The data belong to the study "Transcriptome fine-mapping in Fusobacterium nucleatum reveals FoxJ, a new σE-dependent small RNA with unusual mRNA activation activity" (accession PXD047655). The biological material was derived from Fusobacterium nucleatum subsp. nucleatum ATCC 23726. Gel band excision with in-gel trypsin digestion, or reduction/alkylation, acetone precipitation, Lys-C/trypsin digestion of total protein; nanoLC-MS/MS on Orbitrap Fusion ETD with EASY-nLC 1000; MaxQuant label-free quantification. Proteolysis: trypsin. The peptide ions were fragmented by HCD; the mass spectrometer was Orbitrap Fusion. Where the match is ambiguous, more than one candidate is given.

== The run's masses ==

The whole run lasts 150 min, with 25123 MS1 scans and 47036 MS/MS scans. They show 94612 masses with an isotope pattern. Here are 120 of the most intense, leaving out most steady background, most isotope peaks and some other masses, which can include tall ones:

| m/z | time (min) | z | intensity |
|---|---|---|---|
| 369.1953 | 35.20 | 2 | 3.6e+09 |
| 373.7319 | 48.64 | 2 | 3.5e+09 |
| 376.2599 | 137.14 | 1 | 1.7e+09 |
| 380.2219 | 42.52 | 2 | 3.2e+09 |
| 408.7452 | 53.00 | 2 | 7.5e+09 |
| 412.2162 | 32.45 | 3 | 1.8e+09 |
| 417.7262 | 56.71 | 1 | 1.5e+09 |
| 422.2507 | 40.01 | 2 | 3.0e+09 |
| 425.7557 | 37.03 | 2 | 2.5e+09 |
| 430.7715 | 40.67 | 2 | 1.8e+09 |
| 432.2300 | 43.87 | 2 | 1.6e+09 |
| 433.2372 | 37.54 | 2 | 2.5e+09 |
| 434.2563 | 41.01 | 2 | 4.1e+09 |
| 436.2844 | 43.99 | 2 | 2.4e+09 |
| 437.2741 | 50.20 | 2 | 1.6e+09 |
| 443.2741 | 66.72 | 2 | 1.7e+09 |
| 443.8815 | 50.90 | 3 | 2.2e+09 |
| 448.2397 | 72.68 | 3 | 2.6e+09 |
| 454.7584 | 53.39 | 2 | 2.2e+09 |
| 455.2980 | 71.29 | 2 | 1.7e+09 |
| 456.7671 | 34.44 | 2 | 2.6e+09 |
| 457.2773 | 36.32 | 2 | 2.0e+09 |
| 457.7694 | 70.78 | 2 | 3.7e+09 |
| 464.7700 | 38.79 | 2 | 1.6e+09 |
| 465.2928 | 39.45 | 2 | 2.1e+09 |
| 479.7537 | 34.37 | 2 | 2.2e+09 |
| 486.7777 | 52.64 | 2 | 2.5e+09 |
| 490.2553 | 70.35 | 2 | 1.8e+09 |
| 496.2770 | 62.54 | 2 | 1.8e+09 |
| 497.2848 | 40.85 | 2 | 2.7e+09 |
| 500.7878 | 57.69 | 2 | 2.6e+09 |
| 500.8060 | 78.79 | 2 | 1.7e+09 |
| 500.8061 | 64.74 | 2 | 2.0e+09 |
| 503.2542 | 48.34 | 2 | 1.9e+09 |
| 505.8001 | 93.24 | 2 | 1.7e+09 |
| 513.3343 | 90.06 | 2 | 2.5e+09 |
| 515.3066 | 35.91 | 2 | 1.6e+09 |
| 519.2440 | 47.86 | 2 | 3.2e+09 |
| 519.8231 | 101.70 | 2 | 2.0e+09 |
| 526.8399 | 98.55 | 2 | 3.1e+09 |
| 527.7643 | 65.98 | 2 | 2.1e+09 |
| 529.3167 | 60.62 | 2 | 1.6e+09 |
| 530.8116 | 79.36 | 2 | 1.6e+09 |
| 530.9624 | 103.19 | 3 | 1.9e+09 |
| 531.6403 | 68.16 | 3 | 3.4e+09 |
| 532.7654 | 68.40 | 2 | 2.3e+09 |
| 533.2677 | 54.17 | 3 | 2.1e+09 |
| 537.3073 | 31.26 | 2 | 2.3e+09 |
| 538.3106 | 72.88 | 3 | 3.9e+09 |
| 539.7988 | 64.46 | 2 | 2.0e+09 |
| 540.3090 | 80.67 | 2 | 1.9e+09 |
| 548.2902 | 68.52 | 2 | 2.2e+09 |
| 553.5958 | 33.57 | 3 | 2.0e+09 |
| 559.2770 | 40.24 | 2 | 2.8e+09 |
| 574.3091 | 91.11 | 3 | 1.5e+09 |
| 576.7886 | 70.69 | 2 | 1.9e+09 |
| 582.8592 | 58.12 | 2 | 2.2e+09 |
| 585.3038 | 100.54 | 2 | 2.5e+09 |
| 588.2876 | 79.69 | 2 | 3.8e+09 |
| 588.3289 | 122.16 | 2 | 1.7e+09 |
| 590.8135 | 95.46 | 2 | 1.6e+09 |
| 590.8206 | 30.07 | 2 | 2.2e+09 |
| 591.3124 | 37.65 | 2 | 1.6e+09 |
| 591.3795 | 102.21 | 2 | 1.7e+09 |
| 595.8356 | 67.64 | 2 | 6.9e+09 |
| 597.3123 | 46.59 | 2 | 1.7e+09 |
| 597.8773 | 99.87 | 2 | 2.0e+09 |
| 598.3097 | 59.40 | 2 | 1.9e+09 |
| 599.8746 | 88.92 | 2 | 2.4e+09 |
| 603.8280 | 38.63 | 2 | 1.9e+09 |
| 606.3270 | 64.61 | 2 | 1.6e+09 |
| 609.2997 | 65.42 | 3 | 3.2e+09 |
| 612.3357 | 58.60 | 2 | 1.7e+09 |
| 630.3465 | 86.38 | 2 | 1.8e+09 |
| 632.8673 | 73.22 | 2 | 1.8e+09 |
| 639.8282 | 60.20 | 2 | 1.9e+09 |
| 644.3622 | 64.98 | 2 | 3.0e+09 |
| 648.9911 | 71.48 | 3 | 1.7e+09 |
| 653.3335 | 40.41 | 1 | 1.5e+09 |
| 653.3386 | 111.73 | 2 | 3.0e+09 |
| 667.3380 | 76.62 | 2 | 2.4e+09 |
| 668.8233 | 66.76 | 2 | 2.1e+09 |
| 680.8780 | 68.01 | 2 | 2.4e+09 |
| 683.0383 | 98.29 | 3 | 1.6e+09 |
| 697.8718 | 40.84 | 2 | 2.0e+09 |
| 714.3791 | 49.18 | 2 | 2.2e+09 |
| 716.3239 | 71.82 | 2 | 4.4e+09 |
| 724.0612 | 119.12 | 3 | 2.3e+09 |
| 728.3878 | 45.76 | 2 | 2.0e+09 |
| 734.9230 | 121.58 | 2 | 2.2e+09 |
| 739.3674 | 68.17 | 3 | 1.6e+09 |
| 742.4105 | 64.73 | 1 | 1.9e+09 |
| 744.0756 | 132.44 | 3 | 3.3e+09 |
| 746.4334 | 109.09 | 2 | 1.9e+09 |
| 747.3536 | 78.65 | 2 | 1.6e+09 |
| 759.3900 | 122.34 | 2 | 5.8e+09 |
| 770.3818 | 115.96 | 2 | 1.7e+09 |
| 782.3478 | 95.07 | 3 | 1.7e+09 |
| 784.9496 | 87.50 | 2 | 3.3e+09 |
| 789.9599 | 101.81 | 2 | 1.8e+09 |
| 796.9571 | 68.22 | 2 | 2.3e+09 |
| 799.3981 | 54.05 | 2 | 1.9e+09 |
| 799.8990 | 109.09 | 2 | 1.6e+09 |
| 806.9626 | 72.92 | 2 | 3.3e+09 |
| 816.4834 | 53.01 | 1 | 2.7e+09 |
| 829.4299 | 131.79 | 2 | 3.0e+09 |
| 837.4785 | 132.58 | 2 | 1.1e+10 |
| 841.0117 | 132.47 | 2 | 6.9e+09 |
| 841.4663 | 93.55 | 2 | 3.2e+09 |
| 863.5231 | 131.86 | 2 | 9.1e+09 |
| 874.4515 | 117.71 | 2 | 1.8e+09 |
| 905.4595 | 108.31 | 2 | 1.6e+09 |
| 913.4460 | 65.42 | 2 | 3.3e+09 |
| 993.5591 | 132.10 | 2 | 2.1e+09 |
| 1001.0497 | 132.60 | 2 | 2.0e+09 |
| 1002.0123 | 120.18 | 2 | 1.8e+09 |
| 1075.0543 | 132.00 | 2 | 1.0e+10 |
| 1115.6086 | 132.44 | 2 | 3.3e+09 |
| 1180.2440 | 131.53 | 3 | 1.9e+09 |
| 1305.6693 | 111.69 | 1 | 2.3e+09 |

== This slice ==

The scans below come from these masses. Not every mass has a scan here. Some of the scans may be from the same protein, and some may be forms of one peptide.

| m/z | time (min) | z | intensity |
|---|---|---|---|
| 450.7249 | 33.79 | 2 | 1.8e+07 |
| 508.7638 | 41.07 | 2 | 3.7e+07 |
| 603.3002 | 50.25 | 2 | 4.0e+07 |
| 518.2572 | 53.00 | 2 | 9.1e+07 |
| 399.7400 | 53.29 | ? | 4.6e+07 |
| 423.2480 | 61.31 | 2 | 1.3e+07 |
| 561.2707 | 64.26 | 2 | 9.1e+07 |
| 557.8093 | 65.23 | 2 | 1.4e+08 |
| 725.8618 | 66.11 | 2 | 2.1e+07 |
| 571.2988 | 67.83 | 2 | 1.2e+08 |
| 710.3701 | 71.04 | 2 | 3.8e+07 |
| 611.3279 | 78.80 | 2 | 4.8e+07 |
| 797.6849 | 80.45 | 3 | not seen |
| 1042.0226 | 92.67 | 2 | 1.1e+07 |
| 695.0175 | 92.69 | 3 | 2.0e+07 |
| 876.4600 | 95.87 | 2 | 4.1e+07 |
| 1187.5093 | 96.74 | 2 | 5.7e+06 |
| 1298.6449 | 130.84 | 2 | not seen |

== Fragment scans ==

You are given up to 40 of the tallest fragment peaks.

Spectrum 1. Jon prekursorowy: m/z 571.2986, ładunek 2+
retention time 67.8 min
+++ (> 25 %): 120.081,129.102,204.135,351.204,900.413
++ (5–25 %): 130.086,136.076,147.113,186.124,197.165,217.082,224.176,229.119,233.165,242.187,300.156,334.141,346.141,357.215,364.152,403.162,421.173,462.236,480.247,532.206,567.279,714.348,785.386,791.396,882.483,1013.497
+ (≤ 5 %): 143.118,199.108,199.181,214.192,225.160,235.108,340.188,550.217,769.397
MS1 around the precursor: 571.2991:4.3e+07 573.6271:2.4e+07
Annotation: 147.113 = y1 +K; 204.135 = y2 +G; 351.204 = y3 +F; 480.247 = y4 +E; 567.279 = y5 +S; 714.348 = y6 +F; 785.386 = y7 +A; 900.413 = y8 +D; 1013.497 = y9 +L; 242.187 = b2 +KL; 357.215 = b3 +D; 791.396 = b7; 129.102 = y1-18; 130.086 = y1-17; 186.124 = y2-18; 462.236 = y4-18; 224.176 = b2-18; 225.160 = b2-17; 340.188 = b3-17; 214.192 = a2; 217.082 = int. SE; 229.119 = int. LD; 235.108 = int. FS; 300.156 = int. LDA; 334.141 = int. DAF; 346.141 = int. FSE-18; 364.152 = int. FSE; 421.173 = int. DAFS; 120.081 = immonium F
Possible identities:
- KLDAFSEFGK, secure

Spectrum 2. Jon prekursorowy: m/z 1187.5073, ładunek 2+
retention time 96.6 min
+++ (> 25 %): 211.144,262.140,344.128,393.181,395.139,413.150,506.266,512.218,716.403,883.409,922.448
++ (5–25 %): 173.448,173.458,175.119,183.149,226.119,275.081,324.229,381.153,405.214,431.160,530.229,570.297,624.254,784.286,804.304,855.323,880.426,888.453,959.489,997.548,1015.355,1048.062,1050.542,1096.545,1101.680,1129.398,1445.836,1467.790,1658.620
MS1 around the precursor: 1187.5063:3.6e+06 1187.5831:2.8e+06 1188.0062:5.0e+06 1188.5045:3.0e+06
Annotation: 262.140 = y2 +DK; 393.181 = y3 +M; 506.266 = y4 +I; 716.403 = y6 +PL; 888.453 = y8 +GD; 959.489 = y9 +A; 1096.545 = y10 +H; 344.128 = b3 +C(+39.99)VT; 431.160 = b4 +S; 530.229 = b5 +V; 804.304 = b7 +NC(+57.02); 1658.620 = b15; 413.150 = b4-18; 512.218 = b5-18; 183.149 = int. PL-28; 211.144 = int. PL; 275.081 = int. NC(+57.02); 324.229 = int. PLI; 381.153 = int. HAGD; 570.297 = int. PLIMD
Possible identities:
- C(+39.99)VTSVNC(+57.02)AC(+57.02)GWHAGDPLIMDK, favoured

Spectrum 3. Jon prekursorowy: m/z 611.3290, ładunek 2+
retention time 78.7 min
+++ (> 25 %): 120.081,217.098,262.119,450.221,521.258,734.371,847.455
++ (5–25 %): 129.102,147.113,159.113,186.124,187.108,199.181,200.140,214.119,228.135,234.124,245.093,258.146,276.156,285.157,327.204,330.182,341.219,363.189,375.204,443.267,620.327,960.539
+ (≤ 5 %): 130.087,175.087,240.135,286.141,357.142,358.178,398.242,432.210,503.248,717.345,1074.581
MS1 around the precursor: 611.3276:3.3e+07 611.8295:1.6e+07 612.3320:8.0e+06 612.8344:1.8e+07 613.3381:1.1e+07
Annotation: 147.113 = y1 +K; 276.156 = y2 +E; 363.189 = y3 +S; 450.221 = y4 +S; 521.258 = y5 +A; 620.327 = y6 +V; 734.371 = y7 +N; 847.455 = y8 +I; 960.539 = y9 +I; 1074.581 = y10 +N; 262.119 = b2 +FN; 375.204 = b3 +I; 129.102 = y1-18; 130.087 = y1-17; 258.146 = y2-18; 432.210 = y4-18; 503.248 = y5-18; 717.345 = y7-17; 245.093 = b2-17; 358.178 = b3-17; 234.124 = a2; 186.124 = int. NV-28; 200.140 = int. NI-28; 214.119 = int. NV; 228.135 = int. NI; 285.157 = int. NVA; 327.204 = int. INV; 341.219 = int. NII; 398.242 = int. INVA; 120.081 = immonium F
Possible identities:
- FNIINVASSEK, secure

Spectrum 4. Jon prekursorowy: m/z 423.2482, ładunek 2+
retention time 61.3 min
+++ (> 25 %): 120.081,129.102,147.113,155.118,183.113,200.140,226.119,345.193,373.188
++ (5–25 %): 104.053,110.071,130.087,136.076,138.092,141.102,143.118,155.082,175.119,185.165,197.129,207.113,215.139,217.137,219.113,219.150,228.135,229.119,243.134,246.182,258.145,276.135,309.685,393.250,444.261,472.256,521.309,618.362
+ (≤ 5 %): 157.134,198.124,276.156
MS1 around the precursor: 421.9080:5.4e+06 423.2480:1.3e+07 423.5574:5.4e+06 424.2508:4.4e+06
Annotation: 147.113 = y1 +K; 246.182 = y2 +V; 393.250 = y3 +F; 521.309 = y5 +GA; 618.362 = y6 +P; 309.685 = y6(2+); 228.135 = b2 +NL; 129.102 = y1-18; 130.087 = y1-17; 200.140 = a2; 226.119 = int. PGA; 276.135 = int. GAF; 373.188 = int. PGAF; 472.256 = int. PGAFV; 120.081 = immonium F
Possible identities:
- NLPGAFVK, secure

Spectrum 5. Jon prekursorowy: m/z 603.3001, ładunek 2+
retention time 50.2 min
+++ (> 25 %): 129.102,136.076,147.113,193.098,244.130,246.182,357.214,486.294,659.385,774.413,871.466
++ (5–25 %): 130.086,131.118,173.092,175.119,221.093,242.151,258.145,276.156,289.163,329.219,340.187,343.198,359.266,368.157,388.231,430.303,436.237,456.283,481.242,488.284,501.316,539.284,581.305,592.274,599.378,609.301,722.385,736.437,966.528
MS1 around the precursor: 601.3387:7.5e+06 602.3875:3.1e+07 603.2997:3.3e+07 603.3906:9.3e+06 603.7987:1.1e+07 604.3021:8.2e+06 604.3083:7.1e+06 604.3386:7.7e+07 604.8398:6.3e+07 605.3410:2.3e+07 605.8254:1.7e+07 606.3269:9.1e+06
Annotation: 175.119 = y1 +R; 289.163 = y2 +N; 388.231 = y3 +V; 501.316 = y4 +L; 659.385 = y6 +GT; 774.413 = y7 +D; 871.466 = y8 +P; 436.237 = y8(2+); 221.093 = b2 +GY; 193.098 = a2; 136.076 = immonium Y
Possible identities:
- GYNPDGTLVNR, secure

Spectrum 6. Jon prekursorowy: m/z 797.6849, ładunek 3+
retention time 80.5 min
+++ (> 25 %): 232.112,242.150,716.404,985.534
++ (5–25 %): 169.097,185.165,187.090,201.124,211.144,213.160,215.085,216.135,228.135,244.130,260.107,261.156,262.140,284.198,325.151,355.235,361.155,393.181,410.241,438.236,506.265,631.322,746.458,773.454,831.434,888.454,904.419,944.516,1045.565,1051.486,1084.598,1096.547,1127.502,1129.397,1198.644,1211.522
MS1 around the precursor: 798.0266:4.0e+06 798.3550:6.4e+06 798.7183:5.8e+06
Annotation: 262.140 = y2 +DK; 393.181 = y3 +M; 506.265 = y4 +I; 716.404 = y6 +PL; 831.434 = y7 +D; 888.454 = y8 +G; 1096.547 = y10 +HA; 260.107 = b2 +C(+57.02)V; 361.155 = b3 +T; 244.130 = y2-18; 232.112 = a2; 201.124 = int. VT; 211.144 = int. PL
Possible identities:
- C(+57.02)VTSVNC(+57.02)AC(+57.02)GWHAGDPLIMDK, probable

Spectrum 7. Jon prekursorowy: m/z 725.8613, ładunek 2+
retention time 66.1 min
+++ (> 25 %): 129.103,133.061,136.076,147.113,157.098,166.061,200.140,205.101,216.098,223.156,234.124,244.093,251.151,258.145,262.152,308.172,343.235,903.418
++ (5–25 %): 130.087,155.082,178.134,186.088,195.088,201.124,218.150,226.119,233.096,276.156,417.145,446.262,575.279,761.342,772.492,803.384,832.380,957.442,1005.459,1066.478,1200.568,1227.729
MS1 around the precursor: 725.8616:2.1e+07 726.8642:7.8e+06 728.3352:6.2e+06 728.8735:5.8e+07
Annotation: 147.113 = y1 +K; 276.156 = y2 +E; 446.262 = y4 +AV; 1200.568 = y11; 251.151 = b2 +LH; 308.172 = b3 +G; 803.384 = b7; 1005.459 = b9 +MA; 129.103 = y1-18; 130.087 = y1-17; 258.145 = y2-18; 223.156 = a2; 136.076 = immonium Y
Possible identities:
- LHGAFYNMAAVEK, secure

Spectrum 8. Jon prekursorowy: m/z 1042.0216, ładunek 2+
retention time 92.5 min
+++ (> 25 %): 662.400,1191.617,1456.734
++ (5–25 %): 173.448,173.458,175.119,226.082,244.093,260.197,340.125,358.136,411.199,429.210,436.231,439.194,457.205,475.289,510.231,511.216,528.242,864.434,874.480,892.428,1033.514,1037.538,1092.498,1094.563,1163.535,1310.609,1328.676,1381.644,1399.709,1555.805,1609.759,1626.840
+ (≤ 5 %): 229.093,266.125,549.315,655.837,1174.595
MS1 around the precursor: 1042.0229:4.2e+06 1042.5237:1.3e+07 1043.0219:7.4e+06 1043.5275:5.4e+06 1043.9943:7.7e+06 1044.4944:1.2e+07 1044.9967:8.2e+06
Annotation: 175.119 = y1 +R; 436.231 = y4 +GFG; 549.315 = y5 +L; 662.400 = y6 +L; 874.480 = y8 +PD; 1037.538 = y9 +Y; 1094.563 = y10 +G; 1191.617 = y11 +P; 1328.676 = y12 +H; 1399.709 = y13 +A; 1456.734 = y14 +G; 1555.805 = y15 +V; 1626.840 = y16 +A; 244.093 = b2 +EN; 358.136 = b3 +N; 457.205 = b4 +V; 528.242 = b5 +A; 892.428 = b9; 1174.595 = y11-17; 655.837 = y12-18(2+); 226.082 = b2-18; 340.125 = b3-18; 439.194 = b4-18; 510.231 = b5-18; 511.216 = b5-17; 429.210 = a4; 864.434 = a9; 1033.514 = prec-17(2+); 229.093 = int. NN; 266.125 = int. GAH
Possible identities:
- ENNVAVGAHPGYPDLLGFGR, secure

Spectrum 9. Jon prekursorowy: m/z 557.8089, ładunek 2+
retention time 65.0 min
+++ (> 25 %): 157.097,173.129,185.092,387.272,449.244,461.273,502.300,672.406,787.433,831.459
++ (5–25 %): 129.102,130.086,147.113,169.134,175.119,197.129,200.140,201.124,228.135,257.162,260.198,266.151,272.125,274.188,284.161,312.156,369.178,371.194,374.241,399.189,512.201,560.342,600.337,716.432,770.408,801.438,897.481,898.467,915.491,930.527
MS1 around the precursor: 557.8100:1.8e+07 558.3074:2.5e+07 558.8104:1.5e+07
Annotation: 147.113 = y1 +K; 260.198 = y2 +L; 374.241 = y3 +N; 461.273 = y4 +S; 560.342 = y5 +V; 716.432 = y7 +GV; 831.459 = y8 +D; 930.527 = y9 +V; 185.092 = b2 +SP; 284.161 = b3 +V; 399.189 = b4 +D; 129.102 = y1-18; 130.086 = y1-17; 266.151 = b3-18; 157.097 = a2; 371.194 = a4; 272.125 = int. VDG; 312.156 = int. PVD; 369.178 = int. PVDG
Possible identities:
- SPVDGVVSNLK, secure

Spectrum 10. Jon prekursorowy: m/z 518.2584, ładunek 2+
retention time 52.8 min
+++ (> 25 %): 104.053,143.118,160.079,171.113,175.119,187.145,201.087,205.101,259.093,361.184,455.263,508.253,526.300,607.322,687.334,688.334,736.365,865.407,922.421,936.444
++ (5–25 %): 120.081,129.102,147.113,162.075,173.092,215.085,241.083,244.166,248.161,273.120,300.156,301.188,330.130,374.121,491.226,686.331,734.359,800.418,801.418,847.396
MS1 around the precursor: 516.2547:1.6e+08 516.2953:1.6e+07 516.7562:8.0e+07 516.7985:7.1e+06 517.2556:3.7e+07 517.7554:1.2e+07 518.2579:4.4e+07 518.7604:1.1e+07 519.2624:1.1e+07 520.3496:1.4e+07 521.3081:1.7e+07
Annotation: 175.119 = y1 +R; 361.184 = y3 +AD; 508.253 = y4 +F; 607.322 = y5 +V; 736.365 = y6 +E; 865.407 = y7 +E; 936.444 = y8 +A; 171.113 = b2 +VA; 300.156 = b3 +E; 273.120 = y2-17; 491.226 = y4-17; 847.396 = y7-18; 143.118 = a2; 173.092 = int. AE-28; 201.087 = int. AE; 241.083 = int. EE-18; 259.093 = int. EE; 330.130 = int. AEE; 120.081 = immonium F
Possible identities:
- VAEEVFADR, secure

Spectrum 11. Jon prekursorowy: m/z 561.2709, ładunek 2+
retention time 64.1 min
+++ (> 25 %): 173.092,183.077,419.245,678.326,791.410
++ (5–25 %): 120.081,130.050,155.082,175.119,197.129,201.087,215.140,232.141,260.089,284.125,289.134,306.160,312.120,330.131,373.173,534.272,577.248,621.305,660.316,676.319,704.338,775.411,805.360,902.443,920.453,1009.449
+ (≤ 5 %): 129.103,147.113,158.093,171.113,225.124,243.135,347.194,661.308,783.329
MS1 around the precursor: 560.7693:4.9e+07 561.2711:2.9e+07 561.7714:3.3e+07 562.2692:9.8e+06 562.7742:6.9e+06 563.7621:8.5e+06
Annotation: -
Possible identities: no reliable match
A peptide near this m/z would explain some peaks: EAELGSDLMR [z=2] - 175.119 = y1; 201.087 = b2; 306.160 = y2; 330.131 = b3; 419.245 = y3; 534.272 = y4; 621.305 = y5; 678.326 = y6; 791.410 = y7; 920.453 = y8

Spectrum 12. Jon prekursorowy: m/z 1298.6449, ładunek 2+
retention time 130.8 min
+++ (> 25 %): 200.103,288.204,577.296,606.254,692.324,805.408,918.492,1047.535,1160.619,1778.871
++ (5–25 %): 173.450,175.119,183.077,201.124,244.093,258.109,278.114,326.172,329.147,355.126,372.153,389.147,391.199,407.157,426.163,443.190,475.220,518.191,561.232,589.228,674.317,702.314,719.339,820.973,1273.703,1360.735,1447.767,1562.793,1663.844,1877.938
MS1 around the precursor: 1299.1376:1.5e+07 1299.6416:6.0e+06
Annotation: 175.119 = y1 +R; 288.204 = y2 +L; 577.296 = y5 +SSD; 692.324 = y6 +D; 805.408 = y7 +I; 918.492 = y8 +I; 1047.535 = y9 +E; 1160.619 = y10 +L; 1273.703 = y11 +L; 1360.735 = y12 +S; 1447.767 = y13 +S; 1562.793 = y14 +D; 1663.844 = y15 +T; 1778.871 = y16 +D; 1877.938 = y17 +V; 200.103 = b2 +AQ; 329.147 = b3 +E; 443.190 = b4 +N; 606.254 = b5 +Y; 719.339 = b6 +L; 674.317 = y6-18; 183.077 = b2-17; 426.163 = b4-17; 589.228 = b5-17; 702.314 = b6-17; 201.124 = int. SL; 244.093 = int. EN; 258.109 = int. QE; 278.114 = int. NY; 372.153 = int. QEN; 389.147 = int. ENY-18; 391.199 = int. NYL; 407.157 = int. ENY
Possible identities:
- AQENYLVDTDSSLLEIIDSSDLR, probable

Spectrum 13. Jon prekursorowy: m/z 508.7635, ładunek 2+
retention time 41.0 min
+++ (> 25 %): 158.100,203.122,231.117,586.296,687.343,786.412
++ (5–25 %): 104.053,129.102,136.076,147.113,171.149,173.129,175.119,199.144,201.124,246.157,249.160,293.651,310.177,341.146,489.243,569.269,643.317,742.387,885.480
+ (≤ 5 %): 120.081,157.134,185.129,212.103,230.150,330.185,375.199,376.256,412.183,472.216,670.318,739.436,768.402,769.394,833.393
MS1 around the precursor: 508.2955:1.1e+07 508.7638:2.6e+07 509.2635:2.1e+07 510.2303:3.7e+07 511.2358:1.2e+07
Annotation: 175.119 = y1 +R; 246.157 = y2 +A; 375.199 = y3 +E; 489.243 = y4 +N; 586.296 = y5 +P; 293.651 = y5(2+); 687.343 = y6 +T; 786.412 = y7 +V; 885.480 = y8 +V; 231.117 = b2 +MV; 330.185 = b3 +V; 472.216 = y4-17; 569.269 = y5-17; 670.318 = y6-17; 768.402 = y7-18; 203.122 = a2; 171.149 = int. VV-28; 173.129 = int. VT-28; 199.144 = int. VV; 201.124 = int. VT; 212.103 = int. PN; 341.146 = int. PNE; 412.183 = int. PNEA; 104.053 = immonium M
Possible identities:
- MVVTPNEAR, secure

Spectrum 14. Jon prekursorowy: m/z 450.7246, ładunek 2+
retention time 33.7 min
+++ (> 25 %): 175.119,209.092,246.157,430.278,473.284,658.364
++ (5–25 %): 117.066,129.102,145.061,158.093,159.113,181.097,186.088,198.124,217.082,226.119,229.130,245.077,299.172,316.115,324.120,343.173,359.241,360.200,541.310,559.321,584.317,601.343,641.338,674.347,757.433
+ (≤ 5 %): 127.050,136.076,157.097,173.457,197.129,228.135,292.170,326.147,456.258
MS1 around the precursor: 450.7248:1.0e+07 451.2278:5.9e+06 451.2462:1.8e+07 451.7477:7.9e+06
Annotation: 175.119 = y1 +R; 246.157 = y2 +A; 359.241 = y3 +I; 430.278 = y4 +A; 559.321 = y5 +E; 674.347 = y6 +D; 158.093 = y1-17; 229.130 = y2-17; 541.310 = y5-18; 209.092 = b2-18; 324.120 = b3-18; 316.115 = int. DEA
Possible identities:
- EPDEAIAR, secure
Probably mixed in: GSVGQLNAR [z=2] - 145.061 = b2; 360.200 = y3; 473.284 = y4; 601.343 = y5; 658.364 = y6; 757.433 = y7

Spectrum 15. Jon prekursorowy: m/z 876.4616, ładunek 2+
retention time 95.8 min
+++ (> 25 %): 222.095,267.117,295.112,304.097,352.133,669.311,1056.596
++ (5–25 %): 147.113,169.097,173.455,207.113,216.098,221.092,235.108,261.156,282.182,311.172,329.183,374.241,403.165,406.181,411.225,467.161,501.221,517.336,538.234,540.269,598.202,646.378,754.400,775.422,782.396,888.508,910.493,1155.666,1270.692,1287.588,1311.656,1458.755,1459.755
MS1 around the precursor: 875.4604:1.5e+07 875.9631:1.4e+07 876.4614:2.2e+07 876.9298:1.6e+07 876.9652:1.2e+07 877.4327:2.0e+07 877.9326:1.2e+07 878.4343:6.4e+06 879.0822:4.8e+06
Annotation: 147.113 = y1 +K; 261.156 = y2 +N; 374.241 = y3 +L; 329.183 = b3 +ISQ; 311.172 = b3-18
Possible identities:
- ISQLSIDEYTEVLNK, probable

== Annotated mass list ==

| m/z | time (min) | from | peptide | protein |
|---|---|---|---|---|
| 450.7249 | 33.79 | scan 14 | EPDEAIAR | pxpA |
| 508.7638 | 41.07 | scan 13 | MVVTPNEAR | a variant or close relative of pxpA |
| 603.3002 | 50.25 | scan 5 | GYNPDGTLVNR | pxpA |
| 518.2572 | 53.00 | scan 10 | VAEEVFADR | pxpA |
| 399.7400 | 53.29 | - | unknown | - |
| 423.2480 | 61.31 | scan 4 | NLPGAFVK | pxpA |
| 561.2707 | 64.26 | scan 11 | unknown | - |
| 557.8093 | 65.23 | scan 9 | SPVDGVVSNLK | Efflux transporter, RND family, MFP subunit (D5RDQ8) |
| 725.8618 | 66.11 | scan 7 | LHGAFYNMAAVEK | pxpA |
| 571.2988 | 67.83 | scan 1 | KLDAFSEFGK | pssA |
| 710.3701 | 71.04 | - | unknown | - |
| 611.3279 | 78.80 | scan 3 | FNIINVASSEK | pssA |
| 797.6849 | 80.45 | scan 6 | C(+57.02)VTSVNC(+57.02)AC(+57.02)GWHAGDPLIMDK | pxpA |
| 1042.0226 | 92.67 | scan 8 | ENNVAVGAHPGYPDLLGFGR | pxpA |
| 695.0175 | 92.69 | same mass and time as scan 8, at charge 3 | ENNVAVGAHPGYPDLLGFGR | pxpA |
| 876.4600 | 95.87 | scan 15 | ISQLSIDEYTEVLNK | Efflux transporter, RND family, MFP subunit (D5RDQ8) |
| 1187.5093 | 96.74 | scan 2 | C(+39.99)VTSVNC(+57.02)AC(+57.02)GWHAGDPLIMDK (uncertain) | pxpA, if the peptide is right |
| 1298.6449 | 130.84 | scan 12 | AQENYLVDTDSSLLEIIDSSDLR | Efflux transporter, RND family, MFP subunit (D5RDQ8) |

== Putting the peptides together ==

- Scans 1 and 3: 2 peptides of CDP-diacylglycerol--serine O-phosphatidyltransferase (pssA, D5RA33). These scans cover residues 68-77 and 128-138 of its 276 residues.
- Scans 4, 5, 6, 7, 8, 10, 13 and 14: 8 peptides of 5-oxoprolinase subunit A (pxpA, Q8RG75) or of its close relatives. Scan 2 may belong here too.
- Scans 9, 12 and 15: 3 peptides of Efflux transporter, RND family, MFP subunit (HMPREF0397_1343, D5RDQ8). These scans cover residues 148-162 and 169-202 of its 380 residues.